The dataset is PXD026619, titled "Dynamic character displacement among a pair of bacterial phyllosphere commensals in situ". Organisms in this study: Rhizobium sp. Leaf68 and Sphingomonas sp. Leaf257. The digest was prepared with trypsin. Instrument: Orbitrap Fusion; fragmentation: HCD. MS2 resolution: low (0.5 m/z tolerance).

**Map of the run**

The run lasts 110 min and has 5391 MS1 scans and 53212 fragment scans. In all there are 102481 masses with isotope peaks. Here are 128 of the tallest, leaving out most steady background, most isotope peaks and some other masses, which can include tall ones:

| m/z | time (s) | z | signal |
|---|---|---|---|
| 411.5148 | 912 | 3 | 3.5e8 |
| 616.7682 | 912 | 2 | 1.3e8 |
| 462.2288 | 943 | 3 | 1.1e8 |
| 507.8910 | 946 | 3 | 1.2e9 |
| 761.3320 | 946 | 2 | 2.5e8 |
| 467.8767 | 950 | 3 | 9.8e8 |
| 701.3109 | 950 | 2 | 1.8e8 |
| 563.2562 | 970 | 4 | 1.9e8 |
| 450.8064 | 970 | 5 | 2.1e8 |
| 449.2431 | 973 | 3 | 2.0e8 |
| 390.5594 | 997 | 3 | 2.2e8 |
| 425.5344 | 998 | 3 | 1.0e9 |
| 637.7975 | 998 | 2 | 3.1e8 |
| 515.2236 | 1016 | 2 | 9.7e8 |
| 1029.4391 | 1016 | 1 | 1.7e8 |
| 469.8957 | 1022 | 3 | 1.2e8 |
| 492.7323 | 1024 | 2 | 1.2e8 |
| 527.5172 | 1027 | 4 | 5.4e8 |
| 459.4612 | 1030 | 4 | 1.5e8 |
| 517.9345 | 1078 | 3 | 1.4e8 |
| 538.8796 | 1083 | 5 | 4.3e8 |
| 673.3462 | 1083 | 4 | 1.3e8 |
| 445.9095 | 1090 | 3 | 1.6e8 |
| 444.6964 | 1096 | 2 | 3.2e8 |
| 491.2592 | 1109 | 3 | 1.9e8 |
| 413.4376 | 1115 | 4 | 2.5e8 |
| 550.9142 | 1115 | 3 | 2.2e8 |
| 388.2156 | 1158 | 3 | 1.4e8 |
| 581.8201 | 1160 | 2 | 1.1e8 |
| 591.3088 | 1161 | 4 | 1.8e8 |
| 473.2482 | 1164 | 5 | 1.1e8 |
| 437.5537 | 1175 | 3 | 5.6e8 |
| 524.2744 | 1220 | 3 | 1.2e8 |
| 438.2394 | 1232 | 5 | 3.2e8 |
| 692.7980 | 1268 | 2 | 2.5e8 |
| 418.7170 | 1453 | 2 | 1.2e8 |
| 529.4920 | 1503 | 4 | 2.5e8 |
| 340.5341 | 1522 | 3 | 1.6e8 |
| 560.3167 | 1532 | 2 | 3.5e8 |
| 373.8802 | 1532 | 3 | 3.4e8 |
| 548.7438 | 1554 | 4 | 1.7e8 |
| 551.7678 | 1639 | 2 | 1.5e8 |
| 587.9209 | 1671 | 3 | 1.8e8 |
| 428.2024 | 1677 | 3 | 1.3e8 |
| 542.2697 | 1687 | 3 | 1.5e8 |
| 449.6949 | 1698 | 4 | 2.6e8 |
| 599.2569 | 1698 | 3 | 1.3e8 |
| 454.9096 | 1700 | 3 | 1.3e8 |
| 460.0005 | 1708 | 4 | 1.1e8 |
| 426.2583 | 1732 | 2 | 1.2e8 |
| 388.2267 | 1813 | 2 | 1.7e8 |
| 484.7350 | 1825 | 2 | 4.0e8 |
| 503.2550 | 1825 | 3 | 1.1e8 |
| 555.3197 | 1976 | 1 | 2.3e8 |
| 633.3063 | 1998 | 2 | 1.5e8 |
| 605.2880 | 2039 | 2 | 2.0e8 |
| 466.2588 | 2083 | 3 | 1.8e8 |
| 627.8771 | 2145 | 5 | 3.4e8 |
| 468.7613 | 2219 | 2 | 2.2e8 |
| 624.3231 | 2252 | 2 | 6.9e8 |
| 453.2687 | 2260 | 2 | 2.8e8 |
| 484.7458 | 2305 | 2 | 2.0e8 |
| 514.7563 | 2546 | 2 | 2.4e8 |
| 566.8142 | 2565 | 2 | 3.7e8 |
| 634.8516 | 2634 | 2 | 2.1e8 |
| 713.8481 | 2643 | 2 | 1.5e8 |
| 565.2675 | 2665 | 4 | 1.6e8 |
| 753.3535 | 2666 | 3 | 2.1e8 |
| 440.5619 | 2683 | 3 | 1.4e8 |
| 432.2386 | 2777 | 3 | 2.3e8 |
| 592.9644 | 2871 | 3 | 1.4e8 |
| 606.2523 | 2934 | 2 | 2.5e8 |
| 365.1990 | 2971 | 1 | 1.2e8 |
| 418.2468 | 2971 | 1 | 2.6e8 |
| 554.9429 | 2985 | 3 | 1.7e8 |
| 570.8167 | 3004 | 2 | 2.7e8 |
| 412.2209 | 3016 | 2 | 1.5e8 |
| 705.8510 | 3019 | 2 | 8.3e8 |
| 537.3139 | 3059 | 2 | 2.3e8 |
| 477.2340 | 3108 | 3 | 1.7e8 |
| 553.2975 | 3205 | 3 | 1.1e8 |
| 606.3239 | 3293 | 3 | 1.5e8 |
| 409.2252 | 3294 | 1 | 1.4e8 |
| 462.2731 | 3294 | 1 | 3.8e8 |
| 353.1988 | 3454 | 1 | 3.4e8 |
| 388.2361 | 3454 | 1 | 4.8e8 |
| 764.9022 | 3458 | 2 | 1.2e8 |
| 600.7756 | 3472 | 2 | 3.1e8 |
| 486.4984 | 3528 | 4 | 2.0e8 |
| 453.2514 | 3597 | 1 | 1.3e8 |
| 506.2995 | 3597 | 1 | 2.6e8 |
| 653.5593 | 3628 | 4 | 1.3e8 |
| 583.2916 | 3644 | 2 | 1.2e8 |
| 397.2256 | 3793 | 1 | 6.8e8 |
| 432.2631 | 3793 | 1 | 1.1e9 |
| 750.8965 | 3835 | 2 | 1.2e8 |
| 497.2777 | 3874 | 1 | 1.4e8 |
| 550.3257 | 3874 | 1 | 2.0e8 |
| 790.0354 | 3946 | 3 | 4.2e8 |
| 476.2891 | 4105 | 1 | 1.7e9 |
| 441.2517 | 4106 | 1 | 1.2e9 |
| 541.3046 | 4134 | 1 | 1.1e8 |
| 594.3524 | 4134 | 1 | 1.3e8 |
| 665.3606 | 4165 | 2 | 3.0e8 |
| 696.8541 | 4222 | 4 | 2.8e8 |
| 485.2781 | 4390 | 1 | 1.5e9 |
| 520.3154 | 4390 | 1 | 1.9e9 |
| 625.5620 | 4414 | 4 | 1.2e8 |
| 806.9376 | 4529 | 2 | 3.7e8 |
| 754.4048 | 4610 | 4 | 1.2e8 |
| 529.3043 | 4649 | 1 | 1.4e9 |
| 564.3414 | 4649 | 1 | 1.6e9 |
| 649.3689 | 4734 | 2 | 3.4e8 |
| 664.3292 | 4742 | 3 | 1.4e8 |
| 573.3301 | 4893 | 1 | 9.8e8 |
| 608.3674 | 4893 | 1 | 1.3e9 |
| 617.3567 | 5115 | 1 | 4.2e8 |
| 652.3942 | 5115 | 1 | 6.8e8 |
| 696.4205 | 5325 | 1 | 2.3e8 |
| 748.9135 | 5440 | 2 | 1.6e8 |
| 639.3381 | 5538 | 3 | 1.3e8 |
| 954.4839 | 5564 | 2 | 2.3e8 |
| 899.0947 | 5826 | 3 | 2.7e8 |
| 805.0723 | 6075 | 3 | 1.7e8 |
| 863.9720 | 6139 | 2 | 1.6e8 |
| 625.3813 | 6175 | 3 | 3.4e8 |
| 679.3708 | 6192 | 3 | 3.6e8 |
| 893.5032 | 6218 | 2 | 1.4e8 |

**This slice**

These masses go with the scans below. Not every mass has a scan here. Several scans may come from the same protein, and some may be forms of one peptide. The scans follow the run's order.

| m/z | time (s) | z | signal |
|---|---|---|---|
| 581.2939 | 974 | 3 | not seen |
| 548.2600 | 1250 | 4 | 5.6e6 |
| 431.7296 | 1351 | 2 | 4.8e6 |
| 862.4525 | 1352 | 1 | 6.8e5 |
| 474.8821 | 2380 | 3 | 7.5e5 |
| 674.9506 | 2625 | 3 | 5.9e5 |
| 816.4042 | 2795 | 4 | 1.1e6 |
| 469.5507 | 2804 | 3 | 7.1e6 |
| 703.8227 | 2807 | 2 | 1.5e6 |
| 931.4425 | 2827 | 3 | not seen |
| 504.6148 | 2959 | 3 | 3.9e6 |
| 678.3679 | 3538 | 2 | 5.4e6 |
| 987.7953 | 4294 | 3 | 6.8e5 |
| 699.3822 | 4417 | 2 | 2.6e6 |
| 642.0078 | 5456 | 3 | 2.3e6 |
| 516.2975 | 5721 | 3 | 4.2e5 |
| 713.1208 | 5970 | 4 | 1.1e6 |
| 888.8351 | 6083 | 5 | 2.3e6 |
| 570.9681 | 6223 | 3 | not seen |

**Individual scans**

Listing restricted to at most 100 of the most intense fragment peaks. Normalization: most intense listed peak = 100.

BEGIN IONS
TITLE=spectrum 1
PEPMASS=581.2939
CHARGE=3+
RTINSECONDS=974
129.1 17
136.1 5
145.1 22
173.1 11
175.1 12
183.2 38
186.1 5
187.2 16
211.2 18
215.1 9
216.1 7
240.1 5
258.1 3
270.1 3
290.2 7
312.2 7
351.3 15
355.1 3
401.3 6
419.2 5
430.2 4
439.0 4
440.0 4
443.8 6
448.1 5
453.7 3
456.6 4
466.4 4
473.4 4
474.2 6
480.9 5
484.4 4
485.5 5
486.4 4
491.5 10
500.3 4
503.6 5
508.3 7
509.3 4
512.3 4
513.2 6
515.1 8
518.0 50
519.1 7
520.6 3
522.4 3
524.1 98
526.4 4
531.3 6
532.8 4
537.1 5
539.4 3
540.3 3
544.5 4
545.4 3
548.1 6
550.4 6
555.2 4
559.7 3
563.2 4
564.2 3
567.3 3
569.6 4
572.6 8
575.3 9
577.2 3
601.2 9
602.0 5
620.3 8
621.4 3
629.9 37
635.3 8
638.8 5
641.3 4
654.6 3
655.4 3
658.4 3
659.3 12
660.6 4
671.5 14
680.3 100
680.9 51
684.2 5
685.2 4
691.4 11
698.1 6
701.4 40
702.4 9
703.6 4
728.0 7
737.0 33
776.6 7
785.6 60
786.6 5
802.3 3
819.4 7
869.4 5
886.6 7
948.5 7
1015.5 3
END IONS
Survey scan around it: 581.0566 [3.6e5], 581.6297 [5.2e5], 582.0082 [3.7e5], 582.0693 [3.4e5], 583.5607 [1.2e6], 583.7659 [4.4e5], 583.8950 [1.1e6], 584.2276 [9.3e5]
Peaks accounted for:
a2	145.1
b2	173.1
y1	175.1
b3	270.1
y2	290.2
y6^2	351.3
y3	419.2
b5	484.4
y15^3	524.1
prec-H2O^3	575.3
y11^2	601.2
y12^2	629.9
y13-H2O^2	671.5
y13^2	680.3
y6	701.4
y6+i	702.4
y14^2	737.0
y15^2	785.6
y8	886.6
y9	1015.5
Sequence: TAPLTGGEEGKPGKEDR (secure, 99%)
Source protein: Xanthine dehydrogenase family protein molybdopterin-binding subunit (N4G62_18065, A0ABU5LVH9, Sphingomonas sanguinis)

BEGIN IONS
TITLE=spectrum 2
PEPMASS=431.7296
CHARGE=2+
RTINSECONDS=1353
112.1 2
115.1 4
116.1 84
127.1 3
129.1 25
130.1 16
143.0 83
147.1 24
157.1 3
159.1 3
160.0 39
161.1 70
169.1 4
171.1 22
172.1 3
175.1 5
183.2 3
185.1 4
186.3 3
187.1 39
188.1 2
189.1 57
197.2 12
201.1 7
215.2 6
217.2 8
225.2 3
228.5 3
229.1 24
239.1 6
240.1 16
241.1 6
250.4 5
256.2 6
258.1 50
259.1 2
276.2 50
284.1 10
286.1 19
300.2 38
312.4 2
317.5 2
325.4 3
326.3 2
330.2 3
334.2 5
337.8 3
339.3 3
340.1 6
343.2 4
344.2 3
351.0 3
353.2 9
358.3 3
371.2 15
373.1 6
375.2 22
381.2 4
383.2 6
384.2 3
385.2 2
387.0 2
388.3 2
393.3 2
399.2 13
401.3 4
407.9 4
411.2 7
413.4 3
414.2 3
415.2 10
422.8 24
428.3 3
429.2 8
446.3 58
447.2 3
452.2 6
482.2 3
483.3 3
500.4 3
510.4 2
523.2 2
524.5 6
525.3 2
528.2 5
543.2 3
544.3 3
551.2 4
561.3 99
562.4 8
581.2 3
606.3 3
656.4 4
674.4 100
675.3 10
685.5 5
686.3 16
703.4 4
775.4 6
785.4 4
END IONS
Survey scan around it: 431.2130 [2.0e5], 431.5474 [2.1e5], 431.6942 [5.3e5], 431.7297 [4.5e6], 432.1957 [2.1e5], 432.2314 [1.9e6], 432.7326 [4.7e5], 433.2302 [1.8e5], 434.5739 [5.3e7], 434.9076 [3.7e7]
Peaks accounted for:
y1-H2O	129.1
y1	147.1
a2	161.1
b2-H2O	171.1
b2	189.1
y2	276.2
b3-H2O	284.1
y3	375.2
b4-H2O	399.2
prec-H2O^2	422.8
y4-H2O	428.3
y4-NH3	429.2
y4	446.3
y4+i	447.2
y5-H2O	543.2
y5	561.3
y5+i	562.4
y6-H2O	656.4
y6	674.4
y6+i	675.3
y7	775.4
Sequence: STLDAVEK (secure, 99%)
Source protein: Glucoamylase (NS258_12595, A0A147J7D5, Sphingomonas sanguinis)

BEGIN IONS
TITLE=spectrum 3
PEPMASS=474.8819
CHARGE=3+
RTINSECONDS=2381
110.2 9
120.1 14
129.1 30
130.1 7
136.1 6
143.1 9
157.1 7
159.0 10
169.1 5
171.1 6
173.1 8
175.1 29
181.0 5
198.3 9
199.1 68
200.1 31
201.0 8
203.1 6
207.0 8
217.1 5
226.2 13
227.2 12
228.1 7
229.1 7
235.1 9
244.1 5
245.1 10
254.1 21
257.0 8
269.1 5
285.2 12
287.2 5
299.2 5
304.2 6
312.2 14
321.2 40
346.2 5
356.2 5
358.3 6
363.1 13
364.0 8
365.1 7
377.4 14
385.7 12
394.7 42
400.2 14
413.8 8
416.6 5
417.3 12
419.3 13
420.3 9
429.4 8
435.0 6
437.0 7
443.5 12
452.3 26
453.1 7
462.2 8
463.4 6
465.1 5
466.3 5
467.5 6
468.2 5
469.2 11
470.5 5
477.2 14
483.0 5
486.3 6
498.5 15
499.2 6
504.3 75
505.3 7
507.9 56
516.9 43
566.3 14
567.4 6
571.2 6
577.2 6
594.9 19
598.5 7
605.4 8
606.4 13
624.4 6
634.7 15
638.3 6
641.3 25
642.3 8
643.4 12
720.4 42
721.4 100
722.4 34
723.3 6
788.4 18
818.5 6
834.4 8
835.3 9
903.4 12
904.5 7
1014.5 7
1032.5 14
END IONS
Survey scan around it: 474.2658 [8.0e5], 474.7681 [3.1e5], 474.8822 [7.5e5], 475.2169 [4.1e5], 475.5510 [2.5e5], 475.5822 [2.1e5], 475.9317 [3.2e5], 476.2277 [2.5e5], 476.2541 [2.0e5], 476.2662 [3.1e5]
Peaks accounted for:
immonium H	110.2
immonium F	120.1
y1-H2O	157.1
y1	175.1
a2	207.0
b2-H2O	217.1
b2	235.1
y2	304.2
y5^2	321.2
y6-H2O^2	385.7
y6^2	394.7
y3-NH3	400.2
y3	417.3
y7^2	452.3
prec-H2O^3	469.2
y4-H2O	486.3
y4	504.3
y4+i	505.3
y8-H2O^2	507.9
y8^2	516.9
y9^2	566.3
y10^2	594.9
y11^2	638.3
y5	641.3
y5+i	642.3
y6	788.4
y7	903.4
y7+i	904.5
y8-H2O	1014.5
y8	1032.5
Sequence: M[Oxidation]SGVEDFHSLER (secure, 99%)
Source protein: Glucoamylase (NS258_12595, A0A147J7D5, Sphingomonas sanguinis)

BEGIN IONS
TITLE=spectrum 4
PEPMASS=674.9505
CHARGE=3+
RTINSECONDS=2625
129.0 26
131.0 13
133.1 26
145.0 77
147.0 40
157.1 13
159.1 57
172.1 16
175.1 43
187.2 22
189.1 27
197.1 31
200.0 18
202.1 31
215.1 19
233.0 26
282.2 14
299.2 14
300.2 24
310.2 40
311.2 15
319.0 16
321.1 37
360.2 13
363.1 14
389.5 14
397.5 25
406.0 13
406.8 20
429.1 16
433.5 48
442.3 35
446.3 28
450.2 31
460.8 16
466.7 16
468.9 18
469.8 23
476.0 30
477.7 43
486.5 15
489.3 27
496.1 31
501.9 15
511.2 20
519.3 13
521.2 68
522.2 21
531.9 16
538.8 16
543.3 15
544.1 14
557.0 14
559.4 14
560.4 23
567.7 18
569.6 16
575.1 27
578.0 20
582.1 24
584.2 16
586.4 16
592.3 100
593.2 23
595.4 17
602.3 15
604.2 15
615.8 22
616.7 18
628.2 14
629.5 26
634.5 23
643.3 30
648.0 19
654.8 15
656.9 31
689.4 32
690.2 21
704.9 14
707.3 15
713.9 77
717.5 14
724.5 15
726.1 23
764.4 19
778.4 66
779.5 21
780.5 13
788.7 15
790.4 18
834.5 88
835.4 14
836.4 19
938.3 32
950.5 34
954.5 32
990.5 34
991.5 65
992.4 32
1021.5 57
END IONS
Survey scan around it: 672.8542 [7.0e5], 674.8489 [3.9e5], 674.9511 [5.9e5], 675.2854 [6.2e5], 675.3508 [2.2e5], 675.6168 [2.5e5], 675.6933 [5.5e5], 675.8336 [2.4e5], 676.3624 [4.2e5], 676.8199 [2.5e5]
Peaks accounted for:
immonium W	159.1
y1	175.1
a2	197.1
b7^2	406.8
b8^2	442.3
y3	450.2
b9^2	477.7
y4	521.2
y4+i	522.2
b10^2	543.3
y5	592.3
y5+i	593.2
y6	778.4
y6+i	779.5
y7	938.3
b9	954.5
Sequence: SHVHTYSAAMC[Carbamidomethyl]WAAC[Carbamidomethyl]DR (secure, 99%)
Source protein: Glucoamylase (NS258_12595, A0A147J7D5, Sphingomonas sanguinis)

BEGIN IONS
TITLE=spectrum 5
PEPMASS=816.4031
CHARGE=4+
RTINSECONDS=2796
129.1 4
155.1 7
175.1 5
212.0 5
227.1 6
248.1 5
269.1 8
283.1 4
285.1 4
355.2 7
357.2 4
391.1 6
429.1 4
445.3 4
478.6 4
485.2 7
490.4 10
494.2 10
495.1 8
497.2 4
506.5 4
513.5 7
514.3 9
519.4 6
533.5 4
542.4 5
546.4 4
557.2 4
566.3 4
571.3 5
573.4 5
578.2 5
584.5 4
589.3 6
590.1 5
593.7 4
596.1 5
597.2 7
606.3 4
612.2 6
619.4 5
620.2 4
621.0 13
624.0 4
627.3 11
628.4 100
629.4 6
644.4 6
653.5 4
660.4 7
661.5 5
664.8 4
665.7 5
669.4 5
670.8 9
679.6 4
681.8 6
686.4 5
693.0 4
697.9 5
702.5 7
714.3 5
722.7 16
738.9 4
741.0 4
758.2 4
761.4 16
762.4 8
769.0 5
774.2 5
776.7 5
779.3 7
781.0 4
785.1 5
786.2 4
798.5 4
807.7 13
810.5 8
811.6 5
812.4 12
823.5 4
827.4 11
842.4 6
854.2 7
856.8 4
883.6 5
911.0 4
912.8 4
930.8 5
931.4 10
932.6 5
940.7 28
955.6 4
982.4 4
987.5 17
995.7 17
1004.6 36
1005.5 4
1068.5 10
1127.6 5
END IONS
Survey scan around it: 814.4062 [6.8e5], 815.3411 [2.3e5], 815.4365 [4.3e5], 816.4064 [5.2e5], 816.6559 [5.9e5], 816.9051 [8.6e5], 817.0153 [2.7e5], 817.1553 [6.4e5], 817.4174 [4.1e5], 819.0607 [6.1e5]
Peaks accounted for:
y2	248.1
y4	490.4
y9^2	494.2
b11^2	514.3
y5	589.3
b20^3	627.3
y13^2	628.4
y6	660.4
y7	761.4
y7+i	762.4
b9-NH3	810.5
b9-NH3+i	811.6
b9	827.4
b20-H2O^2 or y29^3	931.4
b20^2	940.7
b10	955.6
y9	987.5
b21-H2O^2	995.7
b21^2	1004.6
Sequence: IGATKDGAIQAIAHESGSGDQPGGGPETAVNQTK (secure, 99%)
Source protein: Xanthine dehydrogenase family protein molybdopterin-binding subunit (N4G62_18065, A0ABU5LVH9, Sphingomonas sanguinis)

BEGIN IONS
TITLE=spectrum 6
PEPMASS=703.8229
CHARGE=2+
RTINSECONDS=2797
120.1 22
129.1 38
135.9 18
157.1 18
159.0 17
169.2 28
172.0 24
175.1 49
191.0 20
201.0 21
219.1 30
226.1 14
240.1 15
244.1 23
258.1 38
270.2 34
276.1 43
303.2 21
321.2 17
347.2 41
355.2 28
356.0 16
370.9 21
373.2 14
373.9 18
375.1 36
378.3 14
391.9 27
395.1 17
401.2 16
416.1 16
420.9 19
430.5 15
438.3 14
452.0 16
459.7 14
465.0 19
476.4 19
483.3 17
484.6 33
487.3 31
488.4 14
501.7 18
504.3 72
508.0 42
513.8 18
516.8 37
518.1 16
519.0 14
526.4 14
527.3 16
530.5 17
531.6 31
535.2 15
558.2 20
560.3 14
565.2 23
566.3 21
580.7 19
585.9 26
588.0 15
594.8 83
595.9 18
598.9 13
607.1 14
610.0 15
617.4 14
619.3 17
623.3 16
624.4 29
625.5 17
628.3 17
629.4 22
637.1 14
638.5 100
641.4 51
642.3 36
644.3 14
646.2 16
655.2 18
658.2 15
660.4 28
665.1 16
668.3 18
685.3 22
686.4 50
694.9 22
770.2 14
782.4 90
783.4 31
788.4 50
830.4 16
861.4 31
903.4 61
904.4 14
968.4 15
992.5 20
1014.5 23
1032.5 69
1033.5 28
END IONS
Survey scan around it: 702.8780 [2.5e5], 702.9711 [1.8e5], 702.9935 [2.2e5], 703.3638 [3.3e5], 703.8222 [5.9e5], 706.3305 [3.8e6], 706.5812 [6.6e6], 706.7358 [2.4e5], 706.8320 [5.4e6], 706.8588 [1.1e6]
Compared with scan 3, this peptide measures about 15.99 Da lighter. Shared peaks include scan 3's y4, y5, y6, y7, y8, y8^2, y10^2 and y11^2. Moved by the same mass: that scan's b2 to 219.1.
Peaks accounted for:
immonium F	120.1
y1-H2O	157.1
y1	175.1
a2	191.0
b2-H2O	201.0
b2	219.1
b3-H2O	258.1
b3	276.1
b4	375.1
y4	504.3
y8^2	516.8
y10^2	594.8
b6	619.3
y11^2	638.5
y5	641.4
prec-H2O^2	694.9
y6	788.4
y7	903.4
y7+i	904.4
y8-H2O	1014.5
y8	1032.5
y8+i	1033.5
Sequence: MSGVEDFHSLER (secure, 99%)
Source protein: Glucoamylase (NS258_12595, A0A147J7D5, Sphingomonas sanguinis)

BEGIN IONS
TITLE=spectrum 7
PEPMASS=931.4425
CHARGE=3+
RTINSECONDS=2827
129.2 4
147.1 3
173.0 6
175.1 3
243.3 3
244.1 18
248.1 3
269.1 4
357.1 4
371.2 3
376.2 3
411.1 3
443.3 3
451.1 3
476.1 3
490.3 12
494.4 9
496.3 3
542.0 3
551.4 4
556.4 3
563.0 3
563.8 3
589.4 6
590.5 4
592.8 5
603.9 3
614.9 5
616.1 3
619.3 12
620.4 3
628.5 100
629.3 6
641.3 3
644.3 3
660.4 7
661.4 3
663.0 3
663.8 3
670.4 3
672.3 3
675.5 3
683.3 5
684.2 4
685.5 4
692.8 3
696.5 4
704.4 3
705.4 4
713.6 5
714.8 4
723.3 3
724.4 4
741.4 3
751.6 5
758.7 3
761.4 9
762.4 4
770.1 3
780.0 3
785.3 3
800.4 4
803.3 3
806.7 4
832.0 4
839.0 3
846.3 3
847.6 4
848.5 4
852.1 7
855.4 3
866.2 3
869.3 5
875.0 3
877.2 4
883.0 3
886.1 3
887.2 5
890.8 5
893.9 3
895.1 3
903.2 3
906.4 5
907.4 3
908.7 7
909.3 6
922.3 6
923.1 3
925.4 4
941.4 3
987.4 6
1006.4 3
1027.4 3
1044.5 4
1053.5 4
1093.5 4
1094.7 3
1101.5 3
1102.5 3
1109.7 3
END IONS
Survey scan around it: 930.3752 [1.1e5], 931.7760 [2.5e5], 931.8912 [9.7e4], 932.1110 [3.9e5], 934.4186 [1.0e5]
Compared with scan 5, this peptide measures about 470.28 Da lighter. The peaks in common include that scan's y2, y4, y5, y6, y7, y9^2 and y13^2.
Peaks accounted for:
y1	147.1
b2	173.0
b3	244.1
y2	248.1
y3	376.2
y4	490.3
y9^2	494.4
b6	556.4
y5	589.4
b13^2	619.3
y13^2	628.5
y6	660.4
y6+i	661.4
y7	761.4
y7+i	762.4
b10	1006.4
y10	1044.5
b11	1093.5
b11+i	1094.7
y11	1101.5
Sequence: DGAIQAIAHESGSGDQPGGGPETAVNQTK (secure, 99%)
Source protein: Xanthine dehydrogenase family protein molybdopterin-binding subunit (N4G62_18065, A0ABU5LVH9, Sphingomonas sanguinis)

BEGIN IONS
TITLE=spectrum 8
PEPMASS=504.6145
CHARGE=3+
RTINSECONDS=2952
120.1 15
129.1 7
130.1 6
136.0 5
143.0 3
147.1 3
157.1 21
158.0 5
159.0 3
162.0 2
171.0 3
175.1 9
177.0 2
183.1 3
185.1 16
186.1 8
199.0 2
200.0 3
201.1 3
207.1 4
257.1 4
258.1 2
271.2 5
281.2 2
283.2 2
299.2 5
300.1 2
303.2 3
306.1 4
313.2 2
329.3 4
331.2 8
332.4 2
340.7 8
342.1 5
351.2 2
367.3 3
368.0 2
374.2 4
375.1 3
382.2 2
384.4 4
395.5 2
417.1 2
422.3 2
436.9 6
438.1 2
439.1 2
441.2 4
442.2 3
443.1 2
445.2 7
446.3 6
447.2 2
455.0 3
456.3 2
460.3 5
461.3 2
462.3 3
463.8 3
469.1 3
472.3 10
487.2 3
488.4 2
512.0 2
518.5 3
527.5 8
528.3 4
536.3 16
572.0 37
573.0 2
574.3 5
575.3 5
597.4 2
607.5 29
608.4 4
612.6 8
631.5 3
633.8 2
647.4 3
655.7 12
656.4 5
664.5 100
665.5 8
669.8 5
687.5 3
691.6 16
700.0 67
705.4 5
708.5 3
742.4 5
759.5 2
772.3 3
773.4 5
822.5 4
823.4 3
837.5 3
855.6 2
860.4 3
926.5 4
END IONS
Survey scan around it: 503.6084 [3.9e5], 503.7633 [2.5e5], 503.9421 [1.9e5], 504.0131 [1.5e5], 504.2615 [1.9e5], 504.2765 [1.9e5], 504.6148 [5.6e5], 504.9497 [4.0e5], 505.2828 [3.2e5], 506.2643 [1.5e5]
Peaks accounted for:
a2 or y1-H2O	157.1
y1	175.1
b2	185.1
a3	271.2
b3	299.2
y2	331.2
b5	441.2
y3	460.3
y8^2	472.3
y9^2	536.3
y10^2	572.0
y11^2	607.5
y12^2	664.5
y13^2	700.0
y6	759.5
Sequence: LANAAQALGLEERR (secure, 99%)
Source protein: Glucoamylase (NS258_12595, A0A147J7D5, Sphingomonas sanguinis)

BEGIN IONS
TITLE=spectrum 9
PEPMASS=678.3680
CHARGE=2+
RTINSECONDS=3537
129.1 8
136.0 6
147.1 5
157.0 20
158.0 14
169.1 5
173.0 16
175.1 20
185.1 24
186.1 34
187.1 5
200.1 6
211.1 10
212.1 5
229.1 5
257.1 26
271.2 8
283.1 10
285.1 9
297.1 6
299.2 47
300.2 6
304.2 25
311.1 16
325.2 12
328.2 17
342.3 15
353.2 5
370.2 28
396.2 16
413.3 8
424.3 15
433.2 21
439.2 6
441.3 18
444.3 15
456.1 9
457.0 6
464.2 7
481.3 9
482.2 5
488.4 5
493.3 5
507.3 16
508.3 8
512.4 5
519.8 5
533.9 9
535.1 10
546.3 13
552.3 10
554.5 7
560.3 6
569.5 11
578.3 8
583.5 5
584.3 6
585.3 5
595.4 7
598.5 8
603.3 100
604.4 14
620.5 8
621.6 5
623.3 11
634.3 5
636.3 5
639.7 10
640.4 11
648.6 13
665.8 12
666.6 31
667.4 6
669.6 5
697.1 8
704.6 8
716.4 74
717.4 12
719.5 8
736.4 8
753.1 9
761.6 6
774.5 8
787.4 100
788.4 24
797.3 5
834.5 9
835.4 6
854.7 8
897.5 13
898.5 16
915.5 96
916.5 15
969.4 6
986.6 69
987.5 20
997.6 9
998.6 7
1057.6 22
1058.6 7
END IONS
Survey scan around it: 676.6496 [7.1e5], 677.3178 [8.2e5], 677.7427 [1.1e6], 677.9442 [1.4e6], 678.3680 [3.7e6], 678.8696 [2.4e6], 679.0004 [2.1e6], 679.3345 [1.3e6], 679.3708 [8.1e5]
Compared with scan 8, the neutral mass is about 156.10 Da lighter. Shared peaks include that scan's b2, b3, b5 and y1. Moved by the same mass: scan 8's y3 to 304.2 (y2 here), y6 to 603.3 (y5 here).
Peaks accounted for:
y1-H2O or a2	157.0
y1	175.1
b2	185.1
a3	271.2
b3	299.2
y2	304.2
a4	342.3
b4-NH3	353.2
b4	370.2
a5	413.3
b5-NH3	424.3
y3	433.2
b5	441.3
y4	546.3
b6-NH3	552.3
b6	569.5
y5	603.3
y5+i	604.4
b7-NH3	623.3
b7	640.4
prec-H2O^2	669.6
y6	716.4
y6+i	717.4
b8-NH3	736.4
y7	787.4
y7+i	788.4
y8-H2O	897.5
y8	915.5
y8+i	916.5
y9	986.6
y9+i	987.5
y10	1057.6
y10+i	1058.6
Sequence: LANAAQALGLEER (secure, 99%)
Source protein: Glucoamylase (NS258_12595, A0A147J7D5, Sphingomonas sanguinis)

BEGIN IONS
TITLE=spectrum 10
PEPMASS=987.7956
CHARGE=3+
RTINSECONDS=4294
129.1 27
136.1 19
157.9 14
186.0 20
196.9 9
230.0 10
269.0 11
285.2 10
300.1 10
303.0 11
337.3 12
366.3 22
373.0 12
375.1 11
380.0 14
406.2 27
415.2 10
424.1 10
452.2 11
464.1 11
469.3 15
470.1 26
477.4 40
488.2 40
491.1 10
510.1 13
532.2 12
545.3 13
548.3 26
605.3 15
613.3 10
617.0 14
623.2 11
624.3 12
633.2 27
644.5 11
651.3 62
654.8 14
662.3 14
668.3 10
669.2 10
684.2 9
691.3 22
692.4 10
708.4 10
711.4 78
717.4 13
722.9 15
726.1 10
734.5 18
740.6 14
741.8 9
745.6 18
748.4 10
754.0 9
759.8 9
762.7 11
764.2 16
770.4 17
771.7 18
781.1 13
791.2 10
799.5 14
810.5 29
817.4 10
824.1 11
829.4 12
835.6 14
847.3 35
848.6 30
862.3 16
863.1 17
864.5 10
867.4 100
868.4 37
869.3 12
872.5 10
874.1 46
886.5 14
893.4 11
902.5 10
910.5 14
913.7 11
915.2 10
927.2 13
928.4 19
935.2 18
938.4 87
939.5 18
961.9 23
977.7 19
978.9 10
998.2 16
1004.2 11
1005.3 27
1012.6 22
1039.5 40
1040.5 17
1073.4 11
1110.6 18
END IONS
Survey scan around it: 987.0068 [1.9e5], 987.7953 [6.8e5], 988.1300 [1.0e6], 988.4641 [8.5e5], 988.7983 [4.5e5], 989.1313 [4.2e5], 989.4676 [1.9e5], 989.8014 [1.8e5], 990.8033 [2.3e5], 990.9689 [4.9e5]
Peaks accounted for:
y1-H2O	129.1
immonium Y	136.1
y3	406.2
y4	477.4
b5	488.2
y5	548.3
b6-H2O	633.2
b6	651.3
y6	711.4
y7	810.5
b8-H2O	829.4
b8	847.3
y8	867.4
y8+i	868.4
y9	938.4
y9+i	939.5
b21^2	961.9
y21^2	978.9
b22^2	1012.6
y10	1039.5
y10+i	1040.5
y11	1110.6
Sequence: LGDSDYPVSAGSGGQFGAANATAGVYAAC[Carbamidomethyl]VK (secure, 99%)
Source protein: a variant or close relative of Xanthine dehydrogenase family protein molybdopterin-binding subunit (N4G62_18065, A0ABU5LVH9, Sphingomonas sanguinis)

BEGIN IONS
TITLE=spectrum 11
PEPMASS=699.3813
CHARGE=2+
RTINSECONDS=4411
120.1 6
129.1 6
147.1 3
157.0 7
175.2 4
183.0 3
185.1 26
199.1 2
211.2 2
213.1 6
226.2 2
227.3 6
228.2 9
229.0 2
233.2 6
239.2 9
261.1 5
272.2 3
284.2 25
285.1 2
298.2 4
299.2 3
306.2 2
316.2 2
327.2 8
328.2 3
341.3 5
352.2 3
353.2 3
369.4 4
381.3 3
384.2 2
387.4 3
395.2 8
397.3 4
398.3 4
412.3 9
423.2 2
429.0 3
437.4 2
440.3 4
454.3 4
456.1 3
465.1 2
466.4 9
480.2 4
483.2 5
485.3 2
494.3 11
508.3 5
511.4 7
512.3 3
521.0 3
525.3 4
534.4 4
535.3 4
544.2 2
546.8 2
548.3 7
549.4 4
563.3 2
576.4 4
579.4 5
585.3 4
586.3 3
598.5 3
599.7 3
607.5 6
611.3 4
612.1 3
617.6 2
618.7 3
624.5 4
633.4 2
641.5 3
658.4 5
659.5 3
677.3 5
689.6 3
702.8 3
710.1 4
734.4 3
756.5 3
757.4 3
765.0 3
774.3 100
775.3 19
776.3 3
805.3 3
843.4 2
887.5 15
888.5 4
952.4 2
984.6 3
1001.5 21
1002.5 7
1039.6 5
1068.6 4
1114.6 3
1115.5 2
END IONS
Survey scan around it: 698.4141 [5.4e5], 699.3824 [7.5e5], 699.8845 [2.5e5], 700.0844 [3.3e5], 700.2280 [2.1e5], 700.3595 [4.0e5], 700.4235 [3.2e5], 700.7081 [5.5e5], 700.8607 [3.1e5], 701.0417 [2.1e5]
Peaks accounted for:
y1	175.2
b2	185.1
b3	284.2
y2	306.2
a4	369.4
b4	397.3
b5-NH3	494.3
b5	511.4
b5+i	512.3
y5	548.3
b6	624.5
y6	677.3
y7-NH3	757.4
y7	774.3
y7+i	775.3
y8	887.5
y8+i	888.5
y9	1001.5
y9+i	1002.5
y10	1114.6
y10+i	1115.5
Sequence: LAVLNLPEGNAMR (secure, 99%)
Source protein: Xanthine dehydrogenase family protein molybdopterin-binding subunit (N4G62_18065, A0ABU5LVH9, Sphingomonas sanguinis)

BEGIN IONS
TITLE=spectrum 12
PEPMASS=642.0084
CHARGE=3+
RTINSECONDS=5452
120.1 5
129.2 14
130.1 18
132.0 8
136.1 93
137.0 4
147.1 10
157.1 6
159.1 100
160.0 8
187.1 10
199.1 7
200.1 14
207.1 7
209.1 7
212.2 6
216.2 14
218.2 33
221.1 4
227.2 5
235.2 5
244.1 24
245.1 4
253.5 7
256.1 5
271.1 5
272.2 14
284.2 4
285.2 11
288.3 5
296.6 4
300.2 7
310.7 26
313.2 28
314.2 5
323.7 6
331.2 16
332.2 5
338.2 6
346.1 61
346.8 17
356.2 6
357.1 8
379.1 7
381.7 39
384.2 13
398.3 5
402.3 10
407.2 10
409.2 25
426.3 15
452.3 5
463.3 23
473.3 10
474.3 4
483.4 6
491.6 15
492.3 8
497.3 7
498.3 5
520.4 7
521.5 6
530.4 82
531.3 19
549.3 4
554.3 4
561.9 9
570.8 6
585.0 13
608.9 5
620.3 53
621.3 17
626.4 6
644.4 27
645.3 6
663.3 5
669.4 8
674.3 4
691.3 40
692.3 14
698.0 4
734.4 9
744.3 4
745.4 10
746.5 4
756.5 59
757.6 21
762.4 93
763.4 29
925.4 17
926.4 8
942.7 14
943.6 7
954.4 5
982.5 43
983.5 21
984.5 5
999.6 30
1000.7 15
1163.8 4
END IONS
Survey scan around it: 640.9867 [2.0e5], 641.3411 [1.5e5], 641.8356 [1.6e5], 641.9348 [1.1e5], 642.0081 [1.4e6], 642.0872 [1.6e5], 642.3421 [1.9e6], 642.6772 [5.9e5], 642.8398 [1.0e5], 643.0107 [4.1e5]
Peaks accounted for:
y1-NH3	130.1
immonium Y	136.1
y1	147.1
immonium W	159.1
y2-H2O	200.1
b2	209.1
y2	218.2
b6^2	310.7
y3-H2O	313.2
y3	331.2
b3	338.2
b7^2	346.1
b8^2	381.7
y4-H2O	384.2
y4	402.3
b4	409.2
b9^2	463.3
y5	473.3
y5+i	474.3
y6	530.4
y6+i	531.3
b11^2	585.0
b6	620.3
b6+i	621.3
y7-NH3	626.4
a7	663.3
b7-NH3	674.3
b7	691.3
b7+i	692.3
b13^2	698.0
b8-H2O	744.3
b8-NH3	745.4
b8-NH3+i	746.5
y8	756.5
y8+i	757.6
b8	762.4
b8+i	763.4
b9	925.4
b9+i	926.4
y9	942.7
y9+i	943.6
b10	982.5
b10+i	983.5
y10	999.6
y10+i	1000.7
Sequence: HAEAPNAAYGWIIGAAIAK (secure, 99%)
Source protein: Xanthine dehydrogenase family protein molybdopterin-binding subunit (N4G62_18065, A0ABU5LVH9, Sphingomonas sanguinis)

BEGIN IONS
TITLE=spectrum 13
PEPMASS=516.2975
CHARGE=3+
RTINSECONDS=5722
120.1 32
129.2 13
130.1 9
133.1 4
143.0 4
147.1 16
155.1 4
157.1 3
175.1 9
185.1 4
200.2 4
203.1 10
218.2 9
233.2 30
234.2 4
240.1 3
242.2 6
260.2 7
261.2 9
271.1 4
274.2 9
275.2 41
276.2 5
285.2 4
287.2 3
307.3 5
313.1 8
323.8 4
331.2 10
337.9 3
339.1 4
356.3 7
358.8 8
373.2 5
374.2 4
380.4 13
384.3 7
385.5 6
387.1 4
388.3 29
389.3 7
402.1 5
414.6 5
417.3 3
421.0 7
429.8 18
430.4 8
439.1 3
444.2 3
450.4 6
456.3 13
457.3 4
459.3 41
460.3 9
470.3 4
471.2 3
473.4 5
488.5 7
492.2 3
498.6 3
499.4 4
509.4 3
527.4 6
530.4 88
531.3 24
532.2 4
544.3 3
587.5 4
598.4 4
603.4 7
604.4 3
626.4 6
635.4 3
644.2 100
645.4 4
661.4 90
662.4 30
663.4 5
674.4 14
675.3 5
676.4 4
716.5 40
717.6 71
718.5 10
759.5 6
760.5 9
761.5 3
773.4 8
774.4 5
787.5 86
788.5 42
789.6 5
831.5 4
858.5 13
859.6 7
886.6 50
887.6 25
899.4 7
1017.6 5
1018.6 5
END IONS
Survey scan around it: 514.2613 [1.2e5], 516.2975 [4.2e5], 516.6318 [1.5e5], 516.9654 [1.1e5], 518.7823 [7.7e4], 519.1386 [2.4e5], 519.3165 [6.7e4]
Peaks accounted for:
immonium F	120.1
y1-H2O	129.2
y1	147.1
y2-H2O	200.2
y2	218.2
a2	233.2
b2	261.2
y3	275.2
y7^2	331.2
b3-H2O	356.3
b6^2	358.8
y4	388.3
y4+i	389.3
y13^3	429.8
y5	459.3
y5+i	460.3
y6 or b4	530.4
y12^2	587.5
y13^2	644.2
y7	661.4
y7+i	662.4
b6	716.5
y14^2	717.6
y8	760.5
y8+i	761.5
b7	787.5
b7+i	788.5
y9	831.5
b8	886.6
b8+i	887.6
Sequence: LFLRADAVMAALGAK (secure, 99%)
Source protein: Xanthine dehydrogenase family protein molybdopterin-binding subunit (N4G62_18065, A0ABU5LVH9, Sphingomonas sanguinis)

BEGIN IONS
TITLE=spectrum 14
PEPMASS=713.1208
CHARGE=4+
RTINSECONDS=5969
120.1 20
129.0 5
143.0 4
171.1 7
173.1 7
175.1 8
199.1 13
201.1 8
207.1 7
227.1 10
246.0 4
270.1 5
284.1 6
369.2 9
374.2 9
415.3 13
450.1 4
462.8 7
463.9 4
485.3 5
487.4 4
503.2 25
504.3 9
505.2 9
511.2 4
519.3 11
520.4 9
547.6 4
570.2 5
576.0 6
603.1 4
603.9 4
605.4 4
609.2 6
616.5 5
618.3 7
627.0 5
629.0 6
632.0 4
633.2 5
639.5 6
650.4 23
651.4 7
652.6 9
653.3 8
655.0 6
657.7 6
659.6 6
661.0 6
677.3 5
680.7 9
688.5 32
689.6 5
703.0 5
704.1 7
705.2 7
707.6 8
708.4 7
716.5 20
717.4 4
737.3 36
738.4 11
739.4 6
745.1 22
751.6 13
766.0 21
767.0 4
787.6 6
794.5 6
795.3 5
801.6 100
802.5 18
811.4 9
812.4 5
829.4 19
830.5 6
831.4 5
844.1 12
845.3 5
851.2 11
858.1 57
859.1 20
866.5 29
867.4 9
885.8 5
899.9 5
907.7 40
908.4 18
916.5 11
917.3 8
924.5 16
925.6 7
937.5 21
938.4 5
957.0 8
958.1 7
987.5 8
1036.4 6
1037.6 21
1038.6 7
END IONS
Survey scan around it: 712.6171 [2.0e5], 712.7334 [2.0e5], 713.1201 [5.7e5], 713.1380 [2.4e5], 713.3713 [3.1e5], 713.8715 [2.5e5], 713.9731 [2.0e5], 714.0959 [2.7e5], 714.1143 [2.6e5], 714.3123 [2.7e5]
Peaks accounted for: no assignments
Sequence: none found

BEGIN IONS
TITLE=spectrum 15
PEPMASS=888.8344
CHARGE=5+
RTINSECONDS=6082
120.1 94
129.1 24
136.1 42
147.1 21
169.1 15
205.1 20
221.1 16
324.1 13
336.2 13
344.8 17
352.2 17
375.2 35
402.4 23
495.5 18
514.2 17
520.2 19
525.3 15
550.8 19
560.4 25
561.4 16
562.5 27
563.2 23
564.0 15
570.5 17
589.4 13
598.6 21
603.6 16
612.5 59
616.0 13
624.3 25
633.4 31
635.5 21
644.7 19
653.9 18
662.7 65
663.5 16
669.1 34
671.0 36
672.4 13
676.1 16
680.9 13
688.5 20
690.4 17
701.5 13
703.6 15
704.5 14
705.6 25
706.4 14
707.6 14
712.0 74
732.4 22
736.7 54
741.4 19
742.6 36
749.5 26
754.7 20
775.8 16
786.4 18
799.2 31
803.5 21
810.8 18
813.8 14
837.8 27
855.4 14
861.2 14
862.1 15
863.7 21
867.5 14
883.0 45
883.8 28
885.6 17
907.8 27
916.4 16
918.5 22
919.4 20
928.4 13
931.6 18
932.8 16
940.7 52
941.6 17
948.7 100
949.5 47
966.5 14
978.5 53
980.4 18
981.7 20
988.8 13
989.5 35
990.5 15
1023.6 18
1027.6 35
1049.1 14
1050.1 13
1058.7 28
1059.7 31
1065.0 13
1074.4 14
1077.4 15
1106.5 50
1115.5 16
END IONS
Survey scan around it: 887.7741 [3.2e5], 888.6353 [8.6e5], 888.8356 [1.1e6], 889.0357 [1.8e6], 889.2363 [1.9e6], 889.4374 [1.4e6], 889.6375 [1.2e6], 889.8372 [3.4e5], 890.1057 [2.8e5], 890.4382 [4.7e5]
Peaks accounted for:
immonium F	120.1
y1-H2O	129.1
immonium Y	136.1
y1	147.1
b2	205.1
b3	352.2
y3	375.2
y5	560.4
y6	688.5
b13^2	749.5
b14^2	799.2
y7	803.5
y8	918.5
b25^3	940.7
y25^3	948.7
b26^3	978.5
y9	989.5
y9+i	990.5
b27^3	1027.6
b19^2	1058.7
b9	1077.4
y19^2	1106.5
Sequence: FGFFVNHDLAGYEVPVHADIPHQEVIFLEEADDKANPMK picked at isotope +1 (probable, 85%) or FGFFVN[Deamidated]HDLAGYEVPVHADIPHQEVIFLEEADDKANPMK (outside chance, 5%) or FGFFVNHDLAGYEVPVHADIPHQ[Deamidated]EVIFLEEADDKANPMK (outside chance, 5%)
Source protein: Xanthine dehydrogenase family protein molybdopterin-binding subunit (N4G62_18065, A0ABU5LVH9, Sphingomonas sanguinis)

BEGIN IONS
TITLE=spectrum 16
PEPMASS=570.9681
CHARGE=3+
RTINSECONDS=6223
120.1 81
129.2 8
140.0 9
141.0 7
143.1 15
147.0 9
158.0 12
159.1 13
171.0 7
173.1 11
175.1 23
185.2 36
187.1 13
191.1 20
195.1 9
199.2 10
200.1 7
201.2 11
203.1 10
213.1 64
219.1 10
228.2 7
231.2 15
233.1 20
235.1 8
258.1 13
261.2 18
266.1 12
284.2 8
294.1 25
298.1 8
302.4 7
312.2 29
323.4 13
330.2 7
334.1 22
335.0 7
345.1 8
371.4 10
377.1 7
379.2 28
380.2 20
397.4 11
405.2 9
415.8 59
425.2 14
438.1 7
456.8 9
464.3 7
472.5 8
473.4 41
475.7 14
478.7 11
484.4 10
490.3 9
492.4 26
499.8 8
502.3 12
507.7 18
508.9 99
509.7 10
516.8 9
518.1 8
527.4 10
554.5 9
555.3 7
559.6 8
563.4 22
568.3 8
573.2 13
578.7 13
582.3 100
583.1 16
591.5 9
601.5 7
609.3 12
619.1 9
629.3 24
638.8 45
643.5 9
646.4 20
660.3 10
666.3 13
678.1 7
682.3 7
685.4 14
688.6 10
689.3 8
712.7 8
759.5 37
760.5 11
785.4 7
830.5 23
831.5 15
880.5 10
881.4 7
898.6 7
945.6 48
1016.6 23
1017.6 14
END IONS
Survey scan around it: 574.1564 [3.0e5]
Peaks accounted for: no assignments
Sequence: no confident match

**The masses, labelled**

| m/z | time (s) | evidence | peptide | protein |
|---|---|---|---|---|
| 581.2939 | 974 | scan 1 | TAPLTGGEEGKPGKEDR | Xanthine dehydrogenase family protein molybdopterin-binding subunit (A0ABU5LVH9) |
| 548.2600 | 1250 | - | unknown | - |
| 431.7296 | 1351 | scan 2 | STLDAVEK | Glucoamylase (A0A147J7D5) |
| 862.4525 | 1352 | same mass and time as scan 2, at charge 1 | STLDAVEK | Glucoamylase (A0A147J7D5) |
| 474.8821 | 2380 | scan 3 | M[Oxidation]SGVEDFHSLER | Glucoamylase (A0A147J7D5) |
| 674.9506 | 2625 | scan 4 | SHVHTYSAAMC[Carbamidomethyl]WAAC[Carbamidomethyl]DR | Glucoamylase (A0A147J7D5) |
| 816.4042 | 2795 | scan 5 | IGATKDGAIQAIAHESGSGDQPGGGPETAVNQTK | Xanthine dehydrogenase family protein molybdopterin-binding subunit (A0ABU5LVH9) |
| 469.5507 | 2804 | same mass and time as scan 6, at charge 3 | MSGVEDFHSLER | Glucoamylase (A0A147J7D5) |
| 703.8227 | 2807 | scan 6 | MSGVEDFHSLER | Glucoamylase (A0A147J7D5) |
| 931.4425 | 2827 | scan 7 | DGAIQAIAHESGSGDQPGGGPETAVNQTK | Xanthine dehydrogenase family protein molybdopterin-binding subunit (A0ABU5LVH9) |
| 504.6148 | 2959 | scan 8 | LANAAQALGLEERR | Glucoamylase (A0A147J7D5) |
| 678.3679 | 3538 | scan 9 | LANAAQALGLEER | Glucoamylase (A0A147J7D5) |
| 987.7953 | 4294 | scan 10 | LGDSDYPVSAGSGGQFGAANATAGVYAAC[Carbamidomethyl]VK | a variant or close relative of Xanthine dehydrogenase family protein molybdopterin-binding subunit (A0ABU5LVH9) |
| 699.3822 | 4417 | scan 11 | LAVLNLPEGNAMR | Xanthine dehydrogenase family protein molybdopterin-binding subunit (A0ABU5LVH9) |
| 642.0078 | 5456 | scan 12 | HAEAPNAAYGWIIGAAIAK | Xanthine dehydrogenase family protein molybdopterin-binding subunit (A0ABU5LVH9) |
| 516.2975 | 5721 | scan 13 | LFLRADAVMAALGAK | Xanthine dehydrogenase family protein molybdopterin-binding subunit (A0ABU5LVH9) |
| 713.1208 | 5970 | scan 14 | unknown | - |
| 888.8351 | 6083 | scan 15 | FGFFVNHDLAGYEVPVHADIPHQEVIFLEEADDKANPMK picked at isotope +1 | Xanthine dehydrogenase family protein molybdopterin-binding subunit (A0ABU5LVH9) |
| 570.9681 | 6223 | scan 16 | unknown | - |

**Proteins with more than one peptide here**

- Scans 1, 5, 7, 10, 11, 12, 13 and 15: 8 peptides of Xanthine dehydrogenase family protein molybdopterin-binding subunit (N4G62_18065, A0ABU5LVH9, Sphingomonas sanguinis) or of its close relatives.
- Scans 2, 3, 4, 6, 8 and 9: 5 peptides of Glucoamylase (NS258_12595, A0A147J7D5, Sphingomonas sanguinis). These scans cover residues 364-375, 398-428 and 485-492 of its 592 residues.